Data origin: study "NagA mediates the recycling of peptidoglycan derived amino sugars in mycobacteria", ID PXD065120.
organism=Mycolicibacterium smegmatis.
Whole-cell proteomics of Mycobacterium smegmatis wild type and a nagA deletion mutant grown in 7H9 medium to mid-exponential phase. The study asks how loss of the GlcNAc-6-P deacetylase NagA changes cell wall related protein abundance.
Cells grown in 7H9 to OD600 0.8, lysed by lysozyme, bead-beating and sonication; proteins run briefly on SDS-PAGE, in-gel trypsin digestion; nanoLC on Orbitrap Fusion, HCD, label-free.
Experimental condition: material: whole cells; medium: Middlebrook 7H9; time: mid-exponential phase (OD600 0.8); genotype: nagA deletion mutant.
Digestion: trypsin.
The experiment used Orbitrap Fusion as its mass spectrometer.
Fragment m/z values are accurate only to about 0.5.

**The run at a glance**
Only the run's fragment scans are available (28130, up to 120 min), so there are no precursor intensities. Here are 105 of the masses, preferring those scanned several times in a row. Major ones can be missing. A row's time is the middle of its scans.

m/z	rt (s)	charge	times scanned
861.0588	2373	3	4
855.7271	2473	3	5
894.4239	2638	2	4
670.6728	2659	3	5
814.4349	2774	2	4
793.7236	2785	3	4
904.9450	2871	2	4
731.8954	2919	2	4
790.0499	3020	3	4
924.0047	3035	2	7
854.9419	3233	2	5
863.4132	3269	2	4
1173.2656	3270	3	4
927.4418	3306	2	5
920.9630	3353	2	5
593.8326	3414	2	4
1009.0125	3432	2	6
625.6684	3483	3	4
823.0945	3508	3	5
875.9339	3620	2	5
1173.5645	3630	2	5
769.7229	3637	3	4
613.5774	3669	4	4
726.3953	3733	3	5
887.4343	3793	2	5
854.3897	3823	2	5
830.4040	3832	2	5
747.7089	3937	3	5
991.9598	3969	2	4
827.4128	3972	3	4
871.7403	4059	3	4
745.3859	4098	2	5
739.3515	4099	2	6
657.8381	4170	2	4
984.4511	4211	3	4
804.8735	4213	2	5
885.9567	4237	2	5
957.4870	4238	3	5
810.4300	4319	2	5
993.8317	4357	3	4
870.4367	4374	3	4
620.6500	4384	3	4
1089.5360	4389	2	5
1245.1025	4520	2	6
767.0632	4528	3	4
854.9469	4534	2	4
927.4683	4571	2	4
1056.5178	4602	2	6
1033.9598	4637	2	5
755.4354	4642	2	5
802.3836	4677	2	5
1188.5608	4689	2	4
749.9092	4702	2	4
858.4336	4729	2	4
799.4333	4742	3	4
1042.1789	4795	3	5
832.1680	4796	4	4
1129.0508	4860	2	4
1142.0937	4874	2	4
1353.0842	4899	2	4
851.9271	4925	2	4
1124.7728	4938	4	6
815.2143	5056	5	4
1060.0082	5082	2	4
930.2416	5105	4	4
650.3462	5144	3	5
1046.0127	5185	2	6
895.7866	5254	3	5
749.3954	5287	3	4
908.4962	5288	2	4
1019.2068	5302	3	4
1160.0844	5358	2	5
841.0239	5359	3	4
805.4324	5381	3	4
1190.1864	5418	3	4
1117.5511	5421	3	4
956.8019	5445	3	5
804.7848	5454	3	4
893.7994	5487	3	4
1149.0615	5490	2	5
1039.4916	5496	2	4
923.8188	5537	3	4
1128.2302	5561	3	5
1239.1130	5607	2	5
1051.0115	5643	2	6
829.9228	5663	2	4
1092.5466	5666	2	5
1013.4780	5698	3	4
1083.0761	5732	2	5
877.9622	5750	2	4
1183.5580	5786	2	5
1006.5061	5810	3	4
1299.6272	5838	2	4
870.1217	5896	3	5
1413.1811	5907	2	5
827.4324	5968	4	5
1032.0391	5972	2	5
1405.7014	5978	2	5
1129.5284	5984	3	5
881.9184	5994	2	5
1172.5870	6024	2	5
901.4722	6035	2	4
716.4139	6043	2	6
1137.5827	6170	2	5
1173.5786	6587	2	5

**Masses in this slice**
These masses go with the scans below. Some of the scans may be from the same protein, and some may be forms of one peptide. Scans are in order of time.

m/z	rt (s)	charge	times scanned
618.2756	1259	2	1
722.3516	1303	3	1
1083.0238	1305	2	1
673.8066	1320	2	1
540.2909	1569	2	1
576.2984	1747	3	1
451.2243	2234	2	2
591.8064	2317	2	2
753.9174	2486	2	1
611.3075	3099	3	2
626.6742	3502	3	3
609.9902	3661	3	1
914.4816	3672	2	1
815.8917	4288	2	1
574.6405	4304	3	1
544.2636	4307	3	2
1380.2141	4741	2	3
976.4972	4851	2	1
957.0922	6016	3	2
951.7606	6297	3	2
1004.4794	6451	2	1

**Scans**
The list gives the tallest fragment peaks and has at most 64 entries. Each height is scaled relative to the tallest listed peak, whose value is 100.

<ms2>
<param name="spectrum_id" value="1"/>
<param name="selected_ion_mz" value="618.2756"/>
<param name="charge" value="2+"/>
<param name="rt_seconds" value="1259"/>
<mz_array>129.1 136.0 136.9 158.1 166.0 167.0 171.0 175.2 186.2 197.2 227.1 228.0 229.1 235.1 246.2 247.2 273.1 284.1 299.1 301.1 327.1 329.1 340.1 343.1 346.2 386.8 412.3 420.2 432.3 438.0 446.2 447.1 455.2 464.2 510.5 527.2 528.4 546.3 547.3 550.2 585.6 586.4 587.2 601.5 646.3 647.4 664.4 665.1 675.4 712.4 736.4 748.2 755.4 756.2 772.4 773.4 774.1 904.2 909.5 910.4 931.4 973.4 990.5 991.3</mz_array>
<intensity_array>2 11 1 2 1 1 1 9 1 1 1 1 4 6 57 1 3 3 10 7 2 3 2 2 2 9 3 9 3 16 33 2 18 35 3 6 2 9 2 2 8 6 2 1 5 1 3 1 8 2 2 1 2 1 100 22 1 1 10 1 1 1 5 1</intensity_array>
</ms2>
Interpreted peaks:
m/z 175.2: y1
m/z 246.2: y2
m/z 432.3: y4
m/z 546.3: y5
m/z 675.4: y6
m/z 772.4: y7
m/z 386.8: y7(2+)
m/z 909.5: y8
m/z 455.2: y8(2+)
m/z 327.1: b2
m/z 464.2: b3
m/z 990.5: b8
m/z 158.1: y1-NH3
m/z 229.1: y2-NH3
m/z 446.2: b3-H2O
m/z 299.1: a2
m/z 447.1: b3-H2O M+1
m/z 547.3: y5 M+1
m/z 773.4: y7 M+1
m/z 910.4: y8 M+1
m/z 991.3: b8 M+1
Top candidate: YYHPENADAR
Reliability: 99%

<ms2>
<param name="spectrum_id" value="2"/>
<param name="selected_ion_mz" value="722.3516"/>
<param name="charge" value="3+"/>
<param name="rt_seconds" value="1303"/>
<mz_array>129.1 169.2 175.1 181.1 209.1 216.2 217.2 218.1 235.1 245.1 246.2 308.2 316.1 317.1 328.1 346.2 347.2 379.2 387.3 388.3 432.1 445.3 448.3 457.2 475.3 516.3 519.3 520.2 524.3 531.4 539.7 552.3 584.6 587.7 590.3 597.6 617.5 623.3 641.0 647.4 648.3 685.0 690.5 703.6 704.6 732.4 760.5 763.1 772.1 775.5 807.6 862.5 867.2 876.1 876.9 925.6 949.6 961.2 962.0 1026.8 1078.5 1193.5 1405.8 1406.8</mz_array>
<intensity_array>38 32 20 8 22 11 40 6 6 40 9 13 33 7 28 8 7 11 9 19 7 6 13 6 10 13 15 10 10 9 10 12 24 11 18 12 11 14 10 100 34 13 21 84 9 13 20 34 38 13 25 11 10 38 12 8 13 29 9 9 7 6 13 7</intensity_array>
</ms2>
Interpreted peaks:
m/z 175.1: y1
m/z 246.2: y2
m/z 448.3: y4
m/z 519.3: y5
m/z 590.3: y6
m/z 647.4: y7
m/z 775.5: y8
m/z 388.3: y8(2+)
m/z 862.5: y9
m/z 949.6: y10
m/z 475.3: y10(2+)
m/z 1078.5: y11
m/z 539.7: y11(2+)
m/z 1193.5: y12
m/z 597.6: y12(2+)
m/z 1405.8: y14
m/z 703.6: y14(2+)
m/z 772.1: y15(2+)
m/z 807.6: y16(2+)
m/z 876.1: y17(2+)
m/z 584.6: y17(3+)
m/z 925.6: y18(2+)
m/z 617.5: y18(3+)
m/z 961.2: y19(2+)
m/z 1026.8: y20(2+)
m/z 685.0: y20(3+)
m/z 245.1: b2
m/z 316.1: b3
m/z 552.3: b5
m/z 623.3: b6
m/z 760.5: b7
m/z 763.1: y15-H2O(2+)
m/z 217.2: a2
m/z 387.3: a4
m/z 524.3: a5
m/z 732.4: a7
m/z 641.0: b19(3+) or y19(3+)
m/z 648.3: y7 M+1
m/z 1406.8: y14 M+1
Top candidate: LMAVHAHPDDESSKGAATTAR
Reliability: 99%

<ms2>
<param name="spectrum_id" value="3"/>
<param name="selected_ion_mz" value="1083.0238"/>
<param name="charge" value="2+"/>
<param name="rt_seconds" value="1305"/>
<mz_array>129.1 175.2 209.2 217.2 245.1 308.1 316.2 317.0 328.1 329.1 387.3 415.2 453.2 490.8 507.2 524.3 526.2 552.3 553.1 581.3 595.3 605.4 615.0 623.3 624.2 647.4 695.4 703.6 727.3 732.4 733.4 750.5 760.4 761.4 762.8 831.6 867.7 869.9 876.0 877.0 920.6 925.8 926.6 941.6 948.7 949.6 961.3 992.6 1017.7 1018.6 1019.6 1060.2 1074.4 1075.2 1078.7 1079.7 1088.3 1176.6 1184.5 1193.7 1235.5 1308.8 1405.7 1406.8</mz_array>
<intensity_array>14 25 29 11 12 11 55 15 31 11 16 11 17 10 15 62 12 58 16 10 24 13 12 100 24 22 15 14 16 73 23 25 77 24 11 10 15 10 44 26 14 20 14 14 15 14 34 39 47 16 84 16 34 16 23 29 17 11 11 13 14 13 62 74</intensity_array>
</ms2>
Same neutral mass as scan 2, at another charge and at about the same time. The peaks in common include scan 2's b7, y1, y7, y12, y14, y14(2+), y17(2+) and y19(2+).
Interpreted peaks:
m/z 175.2: y1
m/z 647.4: y7
m/z 1193.7: y12
m/z 1308.8: y13
m/z 1405.7: y14
m/z 703.6: y14(2+)
m/z 876.0: y17(2+)
m/z 961.3: y19(2+)
m/z 245.1: b2
m/z 316.2: b3
m/z 415.2: b4
m/z 552.3: b5
m/z 623.3: b6
m/z 760.4: b7
m/z 1176.6: y12-NH3
m/z 605.4: b6-H2O
m/z 217.2: a2
m/z 387.3: a4
m/z 524.3: a5
m/z 595.3: a6
m/z 732.4: a7
m/z 1074.4: prec-H2O(2+)
m/z 553.1: b5 M+1
m/z 624.2: b6 M+1
m/z 761.4: b7 M+1
Top candidate: LMAVHAHPDDESSKGAATTAR
Reliability: 99%

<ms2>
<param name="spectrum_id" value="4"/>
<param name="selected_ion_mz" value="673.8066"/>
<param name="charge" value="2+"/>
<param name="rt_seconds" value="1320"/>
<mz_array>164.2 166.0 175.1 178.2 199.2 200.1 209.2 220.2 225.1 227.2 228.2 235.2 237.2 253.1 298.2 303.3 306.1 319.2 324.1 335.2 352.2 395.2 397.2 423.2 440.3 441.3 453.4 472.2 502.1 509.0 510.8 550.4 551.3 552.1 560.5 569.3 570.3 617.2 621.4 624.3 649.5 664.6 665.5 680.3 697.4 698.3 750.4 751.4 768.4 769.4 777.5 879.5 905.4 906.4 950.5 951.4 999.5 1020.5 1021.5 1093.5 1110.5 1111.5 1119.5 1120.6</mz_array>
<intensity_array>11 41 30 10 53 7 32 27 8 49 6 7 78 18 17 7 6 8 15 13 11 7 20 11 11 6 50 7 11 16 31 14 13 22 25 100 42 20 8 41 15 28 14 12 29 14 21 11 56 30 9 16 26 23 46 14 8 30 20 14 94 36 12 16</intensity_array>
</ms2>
Interpreted peaks:
m/z 175.1: y1
m/z 303.3: y2
m/z 440.3: y3
m/z 750.4: y5
m/z 879.5: y6
m/z 950.5: y7
m/z 1110.5: y8
m/z 624.3: y9(2+)
m/z 237.2: b2
m/z 397.2: b3
m/z 423.2: y3-NH3
m/z 569.3: y4-H2O
m/z 209.2: a2
m/z 570.3: y4-H2O M+1
m/z 751.4: y5 M+1
m/z 951.4: y7 M+1
m/z 1111.5: y8 M+1
Top candidate: VHC[Carbamidomethyl]AEYFHQR
Reliability: 99%

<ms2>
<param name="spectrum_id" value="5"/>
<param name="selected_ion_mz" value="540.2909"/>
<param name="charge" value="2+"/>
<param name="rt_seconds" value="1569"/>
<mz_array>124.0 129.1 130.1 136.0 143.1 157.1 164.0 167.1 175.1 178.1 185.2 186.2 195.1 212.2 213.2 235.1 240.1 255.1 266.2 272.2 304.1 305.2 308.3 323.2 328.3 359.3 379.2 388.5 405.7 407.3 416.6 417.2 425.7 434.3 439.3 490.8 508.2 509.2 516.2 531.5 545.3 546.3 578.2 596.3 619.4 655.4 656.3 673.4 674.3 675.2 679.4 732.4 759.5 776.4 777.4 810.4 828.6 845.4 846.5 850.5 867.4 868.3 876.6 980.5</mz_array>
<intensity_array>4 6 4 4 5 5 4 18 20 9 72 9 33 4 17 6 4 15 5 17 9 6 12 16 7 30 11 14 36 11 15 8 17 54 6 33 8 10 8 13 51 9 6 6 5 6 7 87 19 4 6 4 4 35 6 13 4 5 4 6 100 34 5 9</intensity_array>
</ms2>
Interpreted peaks:
m/z 175.1: y1
m/z 272.2: y2
m/z 359.3: y3
m/z 545.3: y4
m/z 673.4: y5
m/z 810.4: y6
m/z 405.7: y6(2+)
m/z 867.4: y7
m/z 434.3: y7(2+)
m/z 980.5: y8
m/z 490.8: y8(2+)
m/z 213.2: b2
m/z 407.3: b4
m/z 157.1: y1-H2O
m/z 255.1: y2-NH3
m/z 655.4: y5-H2O
m/z 656.3: y5-NH3
m/z 185.2: a2
m/z 379.2: a4
m/z 531.5: prec-H2O(2+)
m/z 546.3: y4 M+1
m/z 674.3: y5 M+1
m/z 868.3: y7 M+1
Top candidate: VIGHQWSPR
Reliability: 99%

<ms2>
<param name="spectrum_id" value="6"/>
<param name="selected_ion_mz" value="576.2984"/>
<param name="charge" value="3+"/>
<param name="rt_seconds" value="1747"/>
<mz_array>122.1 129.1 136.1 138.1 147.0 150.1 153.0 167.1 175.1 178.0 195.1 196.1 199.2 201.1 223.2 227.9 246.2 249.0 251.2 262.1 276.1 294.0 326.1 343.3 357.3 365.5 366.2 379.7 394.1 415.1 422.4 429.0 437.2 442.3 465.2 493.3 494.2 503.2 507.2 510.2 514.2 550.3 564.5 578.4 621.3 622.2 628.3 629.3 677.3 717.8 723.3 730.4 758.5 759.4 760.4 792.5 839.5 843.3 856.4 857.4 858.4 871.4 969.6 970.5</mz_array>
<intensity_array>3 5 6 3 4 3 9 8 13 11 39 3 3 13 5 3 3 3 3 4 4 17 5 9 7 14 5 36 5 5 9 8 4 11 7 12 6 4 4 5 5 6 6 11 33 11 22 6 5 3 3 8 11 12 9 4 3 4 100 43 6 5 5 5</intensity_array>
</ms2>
Interpreted peaks:
m/z 175.1: y1
m/z 246.2: y2
m/z 343.3: y3
m/z 442.3: y4
m/z 628.3: y6
m/z 759.4: y7
m/z 856.4: y8
m/z 969.6: y9
m/z 195.1: b2
m/z 422.4: b5
m/z 493.3: b6
m/z 621.3: b7
m/z 758.5: b8
m/z 379.7: b8(2+)
m/z 871.4: b9
m/z 550.3: b11(2+)
m/z 839.5: y8-NH3
m/z 178.0: b2-NH3
m/z 276.1: b3-H2O
m/z 167.1: a2
m/z 730.4: a8
m/z 494.2: b6 M+1
m/z 622.2: b7 M+1
m/z 629.3: y6 M+1
m/z 857.4: y8 M+1
Top candidate: GHVAGAQHIPMGEVPAR
Reliability: 99%

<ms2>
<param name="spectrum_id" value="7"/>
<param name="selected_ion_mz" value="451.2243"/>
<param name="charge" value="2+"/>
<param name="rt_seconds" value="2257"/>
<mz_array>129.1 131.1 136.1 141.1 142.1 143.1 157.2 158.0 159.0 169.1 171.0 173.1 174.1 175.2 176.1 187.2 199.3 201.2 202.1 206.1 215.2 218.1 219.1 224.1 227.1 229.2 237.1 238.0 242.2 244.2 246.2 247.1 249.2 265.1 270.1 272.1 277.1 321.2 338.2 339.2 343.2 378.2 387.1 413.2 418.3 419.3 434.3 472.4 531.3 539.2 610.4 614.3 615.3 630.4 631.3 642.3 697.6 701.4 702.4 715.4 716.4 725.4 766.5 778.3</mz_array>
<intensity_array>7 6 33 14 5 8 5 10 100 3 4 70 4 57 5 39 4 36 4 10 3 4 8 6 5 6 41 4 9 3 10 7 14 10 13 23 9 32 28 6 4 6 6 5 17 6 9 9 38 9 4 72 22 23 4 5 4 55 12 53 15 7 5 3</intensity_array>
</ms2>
Interpreted peaks:
m/z 175.2: y1
m/z 338.2: y2
m/z 614.3: y4
m/z 715.4: y5
m/z 187.2: b2
m/z 157.2: y1-H2O
m/z 158.0: y1-NH3
m/z 321.2: y2-NH3
m/z 434.3: y3-NH3
m/z 169.1: b2-H2O
m/z 270.1: b3-H2O
m/z 159.0: a2
m/z 136.1: Y immonium
m/z 615.3: y4 M+1
m/z 716.4: y5 M+1
Top candidate: DATYLYR
Reliability: 90%

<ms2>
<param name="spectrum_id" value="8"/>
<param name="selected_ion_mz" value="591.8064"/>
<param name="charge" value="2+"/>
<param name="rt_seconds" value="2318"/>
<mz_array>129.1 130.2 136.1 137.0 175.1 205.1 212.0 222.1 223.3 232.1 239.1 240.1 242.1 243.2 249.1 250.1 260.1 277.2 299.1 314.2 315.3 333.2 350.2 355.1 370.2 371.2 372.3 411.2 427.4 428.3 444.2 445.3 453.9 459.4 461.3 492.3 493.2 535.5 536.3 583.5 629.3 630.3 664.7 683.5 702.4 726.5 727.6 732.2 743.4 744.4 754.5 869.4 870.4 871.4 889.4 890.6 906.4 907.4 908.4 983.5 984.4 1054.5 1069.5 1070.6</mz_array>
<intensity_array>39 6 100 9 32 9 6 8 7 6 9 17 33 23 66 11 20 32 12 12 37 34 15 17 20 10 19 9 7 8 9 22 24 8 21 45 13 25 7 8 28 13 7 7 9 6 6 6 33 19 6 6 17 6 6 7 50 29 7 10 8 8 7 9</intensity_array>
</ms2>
Interpreted peaks:
m/z 175.1: y1
m/z 492.3: y4
m/z 629.3: y5
m/z 315.3: y5(2+)
m/z 743.4: y6
m/z 372.3: y6(2+)
m/z 906.4: y7
m/z 453.9: y7(2+)
m/z 1069.5: y8
m/z 535.5: y8(2+)
m/z 277.2: b2
m/z 726.5: y6-NH3
m/z 889.4: y7-NH3
m/z 260.1: b2-NH3
m/z 249.1: a2
m/z 136.1: Y immonium
m/z 493.2: y4 M+1
m/z 630.3: y5 M+1
m/z 744.4: y6 M+1
m/z 907.4: y7 M+1
Top candidate: LYYNHGFLR
Reliability: 99%

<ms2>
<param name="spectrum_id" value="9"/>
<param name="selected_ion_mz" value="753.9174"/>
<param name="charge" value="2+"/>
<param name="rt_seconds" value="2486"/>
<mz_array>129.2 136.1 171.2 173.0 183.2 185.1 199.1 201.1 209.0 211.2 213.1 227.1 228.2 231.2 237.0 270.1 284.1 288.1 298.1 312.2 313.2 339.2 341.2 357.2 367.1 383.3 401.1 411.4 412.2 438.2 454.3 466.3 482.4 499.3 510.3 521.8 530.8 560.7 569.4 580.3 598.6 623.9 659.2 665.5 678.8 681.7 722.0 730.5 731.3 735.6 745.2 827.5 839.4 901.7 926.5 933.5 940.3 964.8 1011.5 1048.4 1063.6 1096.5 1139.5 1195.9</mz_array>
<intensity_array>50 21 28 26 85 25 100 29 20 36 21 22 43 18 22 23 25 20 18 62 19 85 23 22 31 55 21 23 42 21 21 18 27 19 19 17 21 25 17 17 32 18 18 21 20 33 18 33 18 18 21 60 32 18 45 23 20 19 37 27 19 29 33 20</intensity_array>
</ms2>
Interpreted peaks:
m/z 284.1: y2
m/z 412.2: y4
m/z 827.5: y8
m/z 926.5: y9
m/z 1096.5: y11
m/z 598.6: y12(2+)
m/z 199.1: b2
m/z 312.2: b3
m/z 411.4: b4
m/z 482.4: b5
m/z 510.3: y5-NH3
m/z 171.2: a2
m/z 383.3: a4
m/z 454.3: a5
m/z 745.2: prec-H2O(2+)
Top candidate: VVLVAVVGNEDGAHK
Reliability: 99%

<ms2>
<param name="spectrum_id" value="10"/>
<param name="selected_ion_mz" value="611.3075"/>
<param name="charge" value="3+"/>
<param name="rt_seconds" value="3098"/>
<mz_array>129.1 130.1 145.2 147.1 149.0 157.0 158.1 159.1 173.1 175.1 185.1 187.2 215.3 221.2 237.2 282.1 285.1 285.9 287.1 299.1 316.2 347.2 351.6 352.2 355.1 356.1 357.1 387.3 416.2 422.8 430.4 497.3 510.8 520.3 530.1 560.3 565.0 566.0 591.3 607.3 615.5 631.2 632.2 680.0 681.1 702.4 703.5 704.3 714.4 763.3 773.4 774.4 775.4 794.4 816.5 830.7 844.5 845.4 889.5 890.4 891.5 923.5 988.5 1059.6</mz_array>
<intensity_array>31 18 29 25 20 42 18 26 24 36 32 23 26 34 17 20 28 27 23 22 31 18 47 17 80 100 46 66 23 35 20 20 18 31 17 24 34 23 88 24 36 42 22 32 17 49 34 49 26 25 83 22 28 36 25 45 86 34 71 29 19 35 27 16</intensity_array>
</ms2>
Interpreted peaks:
m/z 520.3: y4
m/z 591.3: y5
m/z 704.3: y6
m/z 775.4: y7
m/z 889.5: y8
m/z 988.5: y9
m/z 1059.6: y10
m/z 215.3: b5(2+)
m/z 560.3: b6
m/z 316.2: b7(2+)
m/z 773.4: b9
m/z 387.3: b9(2+)
m/z 844.5: b10
m/z 422.8: b10(2+)
m/z 565.0: b13(2+)
m/z 416.2: y3-NH3
m/z 129.1: a1
m/z 702.4: b8 or y14(2+)
m/z 774.4: b9 M+1
m/z 845.4: b10 M+1
m/z 890.4: y8 M+1
Top candidate: RGGSAMAAAAVNAIASERE
Reliability: 99%

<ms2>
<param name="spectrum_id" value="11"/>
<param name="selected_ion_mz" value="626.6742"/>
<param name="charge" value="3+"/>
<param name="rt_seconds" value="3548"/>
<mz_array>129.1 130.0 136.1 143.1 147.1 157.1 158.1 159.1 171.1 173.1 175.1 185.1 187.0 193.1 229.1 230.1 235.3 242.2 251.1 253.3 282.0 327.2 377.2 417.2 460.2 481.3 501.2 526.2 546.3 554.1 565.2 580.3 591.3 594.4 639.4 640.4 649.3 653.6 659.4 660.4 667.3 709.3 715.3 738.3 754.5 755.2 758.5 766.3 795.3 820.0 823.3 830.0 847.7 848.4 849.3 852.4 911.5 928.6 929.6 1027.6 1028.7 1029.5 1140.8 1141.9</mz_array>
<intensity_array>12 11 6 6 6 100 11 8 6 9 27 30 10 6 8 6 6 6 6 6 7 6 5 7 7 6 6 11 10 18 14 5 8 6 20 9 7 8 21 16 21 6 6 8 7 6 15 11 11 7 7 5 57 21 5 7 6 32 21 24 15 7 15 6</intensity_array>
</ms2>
Interpreted peaks:
m/z 175.1: y1
m/z 546.3: y4
m/z 659.4: y5
m/z 758.5: y6
m/z 928.6: y8
m/z 1027.6: y9
m/z 1140.8: y10
m/z 639.4: y11(2+)
m/z 754.5: y13(2+)
m/z 847.7: y15(2+)
m/z 185.1: b2
m/z 242.2: b3
m/z 738.3: b7
m/z 667.3: b13(2+)
m/z 852.4: b16(2+)
m/z 911.5: y8-NH3
m/z 157.1: y1-H2O or a2
m/z 929.6: y8 M+1
m/z 1028.7: y9 M+1
m/z 1141.9: y10 M+1
Top candidate: AIGEDDHLVGLVLENKR
Reliability: 99%

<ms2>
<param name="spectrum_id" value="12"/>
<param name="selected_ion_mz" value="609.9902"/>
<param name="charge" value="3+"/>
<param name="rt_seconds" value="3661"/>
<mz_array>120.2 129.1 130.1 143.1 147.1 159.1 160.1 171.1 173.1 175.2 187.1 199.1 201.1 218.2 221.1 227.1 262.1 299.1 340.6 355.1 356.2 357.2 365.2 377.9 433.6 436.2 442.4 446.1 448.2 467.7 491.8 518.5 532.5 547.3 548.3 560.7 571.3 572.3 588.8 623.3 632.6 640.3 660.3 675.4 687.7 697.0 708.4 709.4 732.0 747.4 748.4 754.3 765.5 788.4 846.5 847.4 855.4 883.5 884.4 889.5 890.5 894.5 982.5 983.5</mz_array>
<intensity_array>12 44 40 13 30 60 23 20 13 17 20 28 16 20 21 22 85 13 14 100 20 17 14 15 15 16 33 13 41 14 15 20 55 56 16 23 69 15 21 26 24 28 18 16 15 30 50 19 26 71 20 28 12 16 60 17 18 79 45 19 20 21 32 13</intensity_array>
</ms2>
Interpreted peaks:
m/z 175.2: y1
m/z 262.1: y2
m/z 448.2: y4
m/z 547.3: y5
m/z 660.3: y6
m/z 747.4: y7
m/z 846.5: y8
m/z 640.3: b6
m/z 754.3: b7
m/z 377.9: b7(2+)
m/z 883.5: b8
m/z 442.4: b8(2+)
m/z 982.5: b9
m/z 491.8: b9(2+)
m/z 227.1: b2-NH3
m/z 623.3: b6-NH3
m/z 532.5: b10-H2O(2+)
m/z 548.3: y5 M+1
m/z 748.4: y7 M+1
m/z 847.4: y8 M+1
m/z 884.4: b8 M+1
m/z 983.5: b9 M+1
Top candidate: SRLPADNEVVSLVADSR
Reliability: 99%

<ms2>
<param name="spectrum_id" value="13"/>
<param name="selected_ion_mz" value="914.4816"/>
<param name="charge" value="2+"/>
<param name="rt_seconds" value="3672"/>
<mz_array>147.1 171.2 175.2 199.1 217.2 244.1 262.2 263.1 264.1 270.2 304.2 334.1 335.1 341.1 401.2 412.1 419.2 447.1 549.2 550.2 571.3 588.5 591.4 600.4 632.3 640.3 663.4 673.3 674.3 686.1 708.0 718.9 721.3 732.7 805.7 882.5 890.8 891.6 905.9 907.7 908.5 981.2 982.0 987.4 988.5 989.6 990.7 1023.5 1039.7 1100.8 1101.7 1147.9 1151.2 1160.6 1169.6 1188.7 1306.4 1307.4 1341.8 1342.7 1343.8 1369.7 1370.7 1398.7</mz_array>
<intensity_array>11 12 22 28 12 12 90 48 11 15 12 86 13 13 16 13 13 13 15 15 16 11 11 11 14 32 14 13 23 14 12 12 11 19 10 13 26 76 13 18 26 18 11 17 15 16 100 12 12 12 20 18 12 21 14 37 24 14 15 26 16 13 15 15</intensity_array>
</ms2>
The same neutral mass as scan 12, in a different charge state and at about the same time. Shared peaks include scan 12's b6, y1 and y2.
Interpreted peaks:
m/z 175.2: y1
m/z 262.2: y2
m/z 1188.7: y11
m/z 244.1: b2
m/z 640.3: b6
Top candidate: SRLPADNEVVSLVADSR
Reliability: 90%

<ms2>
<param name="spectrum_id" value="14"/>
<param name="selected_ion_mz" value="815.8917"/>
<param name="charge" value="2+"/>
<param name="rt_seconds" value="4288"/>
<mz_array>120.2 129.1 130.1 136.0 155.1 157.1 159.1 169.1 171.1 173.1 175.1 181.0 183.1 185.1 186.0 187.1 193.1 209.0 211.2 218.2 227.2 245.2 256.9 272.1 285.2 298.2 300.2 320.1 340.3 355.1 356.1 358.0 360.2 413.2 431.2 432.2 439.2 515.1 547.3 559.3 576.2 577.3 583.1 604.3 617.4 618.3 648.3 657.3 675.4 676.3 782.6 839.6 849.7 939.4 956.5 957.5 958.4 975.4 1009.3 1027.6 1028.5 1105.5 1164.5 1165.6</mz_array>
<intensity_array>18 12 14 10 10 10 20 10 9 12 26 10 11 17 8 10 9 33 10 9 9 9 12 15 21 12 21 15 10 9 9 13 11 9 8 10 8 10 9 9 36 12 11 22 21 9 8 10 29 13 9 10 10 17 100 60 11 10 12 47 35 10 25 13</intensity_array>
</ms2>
Interpreted peaks:
m/z 175.1: y1
m/z 431.2: y3
m/z 617.4: y4
m/z 956.5: y7
m/z 1027.6: y8
m/z 1164.5: y9
m/z 583.1: y9(2+)
m/z 173.1: b2
m/z 320.1: b3
m/z 604.3: b5
m/z 675.4: b6
m/z 157.1: y1-H2O
m/z 285.2: y2-H2O
m/z 413.2: y3-H2O
m/z 155.1: b2-H2O
m/z 657.3: b6-H2O
m/z 439.2: a4
m/z 576.2: a5
m/z 120.2: F immonium
m/z 159.1: W immonium
m/z 618.3: y4 M+1
m/z 676.3: b6 M+1
m/z 957.5: y7 M+1
m/z 1028.5: y8 M+1
m/z 1165.6: y9 M+1
Top candidate: GDFFHAPIEWQQR
Reliability: 99%

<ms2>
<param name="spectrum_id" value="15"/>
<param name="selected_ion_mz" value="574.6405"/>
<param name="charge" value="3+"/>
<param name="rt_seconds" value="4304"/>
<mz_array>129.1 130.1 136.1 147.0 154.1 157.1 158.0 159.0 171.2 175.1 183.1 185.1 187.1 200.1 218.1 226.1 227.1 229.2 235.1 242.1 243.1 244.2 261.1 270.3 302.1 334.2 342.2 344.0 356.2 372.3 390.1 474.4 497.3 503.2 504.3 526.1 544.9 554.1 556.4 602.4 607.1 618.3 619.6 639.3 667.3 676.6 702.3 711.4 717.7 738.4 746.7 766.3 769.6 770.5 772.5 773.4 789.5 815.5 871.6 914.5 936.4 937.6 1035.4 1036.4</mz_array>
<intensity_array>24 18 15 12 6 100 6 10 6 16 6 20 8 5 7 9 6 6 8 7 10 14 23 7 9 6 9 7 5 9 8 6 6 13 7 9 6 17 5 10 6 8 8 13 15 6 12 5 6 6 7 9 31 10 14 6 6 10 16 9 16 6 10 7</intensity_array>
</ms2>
Against scan 11, the neutral mass is about 156.10 Da lighter. The peaks in common include scan 11's b2, b3 and b7. Moved by the same mass: that scan's y4 to 390.1 (y3 here), y5 to 503.2 (y4 here), y6 to 602.4 (y5 here), y8 to 772.5 (y7 here), y9 to 871.6 (y8 here).
Interpreted peaks:
m/z 147.0: y1
m/z 261.1: y2
m/z 390.1: y3
m/z 503.2: y4
m/z 602.4: y5
m/z 772.5: y7
m/z 871.6: y8
m/z 676.6: y12(2+)
m/z 769.6: y14(2+)
m/z 185.1: b2
m/z 242.1: b3
m/z 738.4: b7
m/z 129.1: y1-H2O
m/z 243.1: y2-H2O
m/z 244.2: y2-NH3
m/z 372.3: y3-H2O
m/z 157.1: a2
m/z 667.3: b13(2+) or y12-H2O(2+)
m/z 773.4: y7 M+1
Top candidate: AIGEDDHLVGLVLENK
Reliability: 99%

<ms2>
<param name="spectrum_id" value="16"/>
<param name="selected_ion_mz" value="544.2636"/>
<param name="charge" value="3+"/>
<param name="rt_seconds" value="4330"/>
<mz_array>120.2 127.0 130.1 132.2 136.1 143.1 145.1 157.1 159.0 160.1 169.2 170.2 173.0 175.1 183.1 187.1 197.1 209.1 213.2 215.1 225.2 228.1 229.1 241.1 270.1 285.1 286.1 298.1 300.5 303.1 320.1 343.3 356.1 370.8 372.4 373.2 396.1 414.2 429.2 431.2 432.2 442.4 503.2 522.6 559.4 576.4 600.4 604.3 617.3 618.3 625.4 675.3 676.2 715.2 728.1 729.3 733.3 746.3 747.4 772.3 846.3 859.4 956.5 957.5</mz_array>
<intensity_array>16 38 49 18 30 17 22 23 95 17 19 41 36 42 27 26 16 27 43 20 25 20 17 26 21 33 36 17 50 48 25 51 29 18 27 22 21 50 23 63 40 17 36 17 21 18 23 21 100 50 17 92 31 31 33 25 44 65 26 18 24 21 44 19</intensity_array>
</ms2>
Same neutral mass as scan 14, in a different charge state. Recurring here: that scan's b2, b3, b5, b6, y1, y3, y4 and y7.
Interpreted peaks:
m/z 175.1: y1
m/z 303.1: y2
m/z 431.2: y3
m/z 617.3: y4
m/z 746.3: y5
m/z 859.4: y6
m/z 956.5: y7
m/z 173.0: b2
m/z 320.1: b3
m/z 604.3: b5
m/z 675.3: b6
m/z 772.3: b7
m/z 157.1: y1-H2O
m/z 285.1: y2-H2O
m/z 145.1: a2
m/z 159.0: W immonium
m/z 618.3: y4 M+1
m/z 676.2: b6 M+1
m/z 747.4: y5 M+1
m/z 957.5: y7 M+1
Top candidate: GDFFHAPIEWQQR
Reliability: 99%

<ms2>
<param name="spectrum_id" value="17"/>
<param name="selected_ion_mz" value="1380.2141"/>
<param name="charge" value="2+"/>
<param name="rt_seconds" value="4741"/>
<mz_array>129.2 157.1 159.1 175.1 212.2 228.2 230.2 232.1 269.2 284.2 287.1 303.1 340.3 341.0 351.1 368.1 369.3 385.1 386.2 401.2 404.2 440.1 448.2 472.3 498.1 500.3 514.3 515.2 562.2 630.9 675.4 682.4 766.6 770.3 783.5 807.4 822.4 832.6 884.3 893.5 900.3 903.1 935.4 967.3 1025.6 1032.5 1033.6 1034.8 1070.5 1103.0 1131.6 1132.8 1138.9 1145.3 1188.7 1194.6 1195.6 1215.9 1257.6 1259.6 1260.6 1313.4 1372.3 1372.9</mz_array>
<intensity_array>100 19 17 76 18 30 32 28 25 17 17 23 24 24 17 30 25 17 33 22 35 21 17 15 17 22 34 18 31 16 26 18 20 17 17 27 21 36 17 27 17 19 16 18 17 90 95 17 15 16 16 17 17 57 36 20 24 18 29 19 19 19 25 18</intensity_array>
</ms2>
Interpreted peaks:
m/z 448.2: y4
m/z 562.2: y5
m/z 675.4: y6
m/z 822.4: y7
m/z 935.4: y8
m/z 1032.5: y9
m/z 1131.6: y10
m/z 1259.6: y11
m/z 1257.6: y24(2+)
m/z 303.1: b4
m/z 404.2: b5
m/z 228.2: b3-H2O
m/z 386.2: b5-H2O
m/z 514.3: b6-H2O
m/z 682.4: b8-H2O
m/z 783.5: b9-H2O
m/z 157.1: y1-H2O or b2-H2O
m/z 175.1: y1 or b2
m/z 1260.6: y11 M+1
Top candidate: SSAGTKPATVETGAEIQVPLFINTGDR
Reliability: 99%

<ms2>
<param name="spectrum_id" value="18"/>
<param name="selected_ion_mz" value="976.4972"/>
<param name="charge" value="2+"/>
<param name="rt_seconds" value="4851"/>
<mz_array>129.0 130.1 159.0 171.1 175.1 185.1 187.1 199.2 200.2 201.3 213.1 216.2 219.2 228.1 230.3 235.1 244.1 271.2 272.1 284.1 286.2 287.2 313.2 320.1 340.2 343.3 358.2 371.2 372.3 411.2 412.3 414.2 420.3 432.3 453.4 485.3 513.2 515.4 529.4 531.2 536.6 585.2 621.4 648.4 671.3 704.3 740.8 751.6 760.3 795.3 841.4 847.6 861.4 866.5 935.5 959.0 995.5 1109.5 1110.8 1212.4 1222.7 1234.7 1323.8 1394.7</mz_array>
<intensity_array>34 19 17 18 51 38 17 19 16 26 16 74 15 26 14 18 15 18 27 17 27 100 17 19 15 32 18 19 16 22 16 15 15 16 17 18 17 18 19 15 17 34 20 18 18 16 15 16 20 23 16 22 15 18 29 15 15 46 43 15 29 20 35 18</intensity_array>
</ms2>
Interpreted peaks:
m/z 175.1: y1
m/z 272.1: y2
m/z 343.3: y3
m/z 414.2: y4
m/z 485.3: y5
m/z 648.4: y6
m/z 795.3: y7
m/z 866.5: y8
m/z 995.5: y9
m/z 1109.5: y10
m/z 1222.7: y11
m/z 1323.8: y12
m/z 1394.7: y13
m/z 216.2: b2
m/z 287.2: b3
m/z 199.2: b2-NH3
Top candidate: TNAIGTATINEAFYAAAPR
Reliability: 99%

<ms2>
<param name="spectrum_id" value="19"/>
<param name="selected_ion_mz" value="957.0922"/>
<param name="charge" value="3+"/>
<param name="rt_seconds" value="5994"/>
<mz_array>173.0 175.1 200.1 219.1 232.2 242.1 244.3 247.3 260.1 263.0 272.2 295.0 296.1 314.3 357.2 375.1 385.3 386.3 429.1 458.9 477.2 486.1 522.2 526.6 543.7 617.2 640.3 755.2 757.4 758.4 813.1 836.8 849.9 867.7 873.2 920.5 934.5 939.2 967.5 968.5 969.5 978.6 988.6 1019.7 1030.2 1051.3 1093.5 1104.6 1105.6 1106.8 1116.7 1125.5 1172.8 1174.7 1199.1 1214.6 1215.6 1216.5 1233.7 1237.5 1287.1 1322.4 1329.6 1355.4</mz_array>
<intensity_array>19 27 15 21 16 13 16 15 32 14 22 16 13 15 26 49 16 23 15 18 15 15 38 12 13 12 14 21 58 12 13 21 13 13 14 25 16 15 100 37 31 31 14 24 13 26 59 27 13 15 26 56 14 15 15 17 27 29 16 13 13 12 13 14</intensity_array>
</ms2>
Interpreted peaks:
m/z 175.1: y1
m/z 232.2: y2
m/z 757.4: y7
m/z 967.5: y9
m/z 1104.6: y10
m/z 920.5: y16(2+)
m/z 1125.5: y19(2+)
m/z 1174.7: y20(2+)
m/z 173.0: b2
m/z 260.1: b3
m/z 375.1: b4
m/z 522.2: b5
m/z 1215.6: y11-NH3
m/z 242.1: b3-H2O
m/z 357.2: b4-H2O
m/z 755.2: y13(2+) or b13(2+)
m/z 758.4: y7 M+1
m/z 968.5: y9 M+1
Top candidate: DGSDFVFM[Oxidation]DSEDFEQHPLPESLVGR
Reliability: 99%

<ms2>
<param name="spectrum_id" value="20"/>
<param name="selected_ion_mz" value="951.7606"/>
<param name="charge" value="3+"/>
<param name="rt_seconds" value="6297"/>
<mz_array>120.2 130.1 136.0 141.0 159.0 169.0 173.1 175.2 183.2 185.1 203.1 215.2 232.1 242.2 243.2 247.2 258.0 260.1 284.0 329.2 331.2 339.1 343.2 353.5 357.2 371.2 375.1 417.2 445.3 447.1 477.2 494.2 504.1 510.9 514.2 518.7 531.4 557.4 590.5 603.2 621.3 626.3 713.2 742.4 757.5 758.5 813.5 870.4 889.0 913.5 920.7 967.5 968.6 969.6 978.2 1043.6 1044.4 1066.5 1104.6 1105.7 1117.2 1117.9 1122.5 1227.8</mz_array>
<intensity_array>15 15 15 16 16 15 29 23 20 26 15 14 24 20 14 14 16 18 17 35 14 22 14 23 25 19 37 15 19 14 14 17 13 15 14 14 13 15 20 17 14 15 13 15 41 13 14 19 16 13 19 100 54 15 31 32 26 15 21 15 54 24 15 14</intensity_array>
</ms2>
Compared with scan 19, this peptide measures about 15.99 Da lighter. Recurring here: that scan's b3, b4, y1, y2, y7, y9, y10 and y16(2+). Moved by the same mass, divided by the ion's charge: that scan's y19(2+) to 1117.2.
Interpreted peaks:
m/z 175.2: y1
m/z 232.1: y2
m/z 331.2: y3
m/z 531.4: y5
m/z 757.5: y7
m/z 870.4: y8
m/z 967.5: y9
m/z 1104.6: y10
m/z 920.7: y16(2+)
m/z 978.2: y17(2+)
m/z 1043.6: y18(2+)
m/z 1117.2: y19(2+)
m/z 173.1: b2
m/z 260.1: b3
m/z 375.1: b4
m/z 621.3: b6
m/z 242.2: b3-H2O
m/z 357.2: b4-H2O
m/z 494.2: a5
m/z 120.2: F immonium
m/z 758.5: y7 M+1
m/z 968.6: y9 M+1
m/z 1105.7: y10 M+1
Top candidate: DGSDFVFMDSEDFEQHPLPESLVGR
Reliability: 99%

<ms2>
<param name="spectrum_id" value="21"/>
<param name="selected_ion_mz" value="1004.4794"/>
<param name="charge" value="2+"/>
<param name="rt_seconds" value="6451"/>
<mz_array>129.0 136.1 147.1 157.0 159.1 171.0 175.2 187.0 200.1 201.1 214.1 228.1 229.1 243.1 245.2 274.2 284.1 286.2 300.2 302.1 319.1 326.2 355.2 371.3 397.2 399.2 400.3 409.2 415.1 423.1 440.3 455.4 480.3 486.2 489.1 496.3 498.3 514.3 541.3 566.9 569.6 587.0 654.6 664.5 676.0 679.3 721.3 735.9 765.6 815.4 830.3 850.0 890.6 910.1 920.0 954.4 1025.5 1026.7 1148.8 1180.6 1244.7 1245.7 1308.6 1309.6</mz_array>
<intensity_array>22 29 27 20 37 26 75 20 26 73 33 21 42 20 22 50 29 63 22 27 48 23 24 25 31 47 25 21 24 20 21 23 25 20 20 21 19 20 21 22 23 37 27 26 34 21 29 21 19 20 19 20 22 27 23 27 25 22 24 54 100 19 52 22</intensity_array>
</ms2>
Interpreted peaks:
m/z 175.2: y1
m/z 423.1: y3
m/z 480.3: y4
m/z 954.4: y8
m/z 1025.5: y9
m/z 1308.6: y12
m/z 890.6: y16(2+)
m/z 229.1: b2
m/z 286.2: b3
m/z 399.2: b4
m/z 514.3: b5
m/z 496.3: b5-H2O
m/z 201.1: a2
m/z 371.3: a4
m/z 486.2: a5
m/z 159.1: W immonium
m/z 1309.6: y12 M+1
Top candidate: DLGLDWPADALTM[Oxidation]IGM[Oxidation]TR
Reliability: 99%

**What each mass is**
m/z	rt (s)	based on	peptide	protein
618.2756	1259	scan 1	YYHPENADAR	Beta-lactamase-like protein (I7GB43)
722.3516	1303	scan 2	LMAVHAHPDDESSKGAATTAR	mca
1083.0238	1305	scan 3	LMAVHAHPDDESSKGAATTAR	mca
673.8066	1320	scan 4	VHC[Carbamidomethyl]AEYFHQR	mca
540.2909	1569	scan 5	VIGHQWSPR	Response regulator receiver modulated FAD-dependent pyridine nucleotide-disulfide oxidoreductase (I7FGH9)
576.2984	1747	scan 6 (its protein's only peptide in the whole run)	GHVAGAQHIPMGEVPAR	Rhodanese-like domain protein (A0R650) (rests on one peptide)
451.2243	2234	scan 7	DATYLYR	efp
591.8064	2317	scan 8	LYYNHGFLR	mca
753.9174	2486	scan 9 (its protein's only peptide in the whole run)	VVLVAVVGNEDGAHK	NADPH-dependent FMN reductase-like domain-containing protein (A0QTA2) (rests on one peptide)
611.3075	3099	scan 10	RGGSAMAAAAVNAIASERE	Precorrin-8X methylmutase (A0QZ25)
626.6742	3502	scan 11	AIGEDDHLVGLVLENKR	Response regulator receiver modulated FAD-dependent pyridine nucleotide-disulfide oxidoreductase (I7FGH9)
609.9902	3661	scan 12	SRLPADNEVVSLVADSR	Precorrin-8X methylmutase (A0QZ25)
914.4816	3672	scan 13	SRLPADNEVVSLVADSR	Precorrin-8X methylmutase (A0QZ25)
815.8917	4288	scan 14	GDFFHAPIEWQQR	mca
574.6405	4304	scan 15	AIGEDDHLVGLVLENK	Response regulator receiver modulated FAD-dependent pyridine nucleotide-disulfide oxidoreductase (I7FGH9)
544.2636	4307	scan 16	GDFFHAPIEWQQR	mca
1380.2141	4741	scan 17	SSAGTKPATVETGAEIQVPLFINTGDR	efp
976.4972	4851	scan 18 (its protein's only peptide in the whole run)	TNAIGTATINEAFYAAAPR	Short-chain dehydrogenase/reductase SDR (I7FVG4) (rests on one peptide)
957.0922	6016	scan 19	DGSDFVFM[Oxidation]DSEDFEQHPLPESLVGR	efp
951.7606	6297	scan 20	DGSDFVFMDSEDFEQHPLPESLVGR	efp
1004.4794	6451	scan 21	DLGLDWPADALTM[Oxidation]IGM[Oxidation]TR	rmt4

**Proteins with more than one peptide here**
- Scans 2, 3, 4, 8, 14 and 16: 4 peptides of Mycothiol S-conjugate amidase (mca, A0R2W9). These scans cover residues 6-26, 174-182, 223-232 and 247-259 of its 288 residues.
- Scans 5, 11 and 15: 3 peptides of Response regulator receiver modulated FAD-dependent pyridine nucleotide-disulfide oxidoreductase (MSMEI_1480, I7FGH9). These scans cover residues 153-161 and 447-463 of its 563 residues.
- Scans 7, 17, 19 and 20: 3 peptides of Elongation factor P (efp, A0QWR4). These scans cover residues 69-100 and 145-171 of its 187 residues.
- Scans 10, 12 and 13: 2 peptides of Precorrin-8X methylmutase (MSMEG_3872, A0QZ25). These scans cover residues 86-102 and 190-208 of its 208 residues.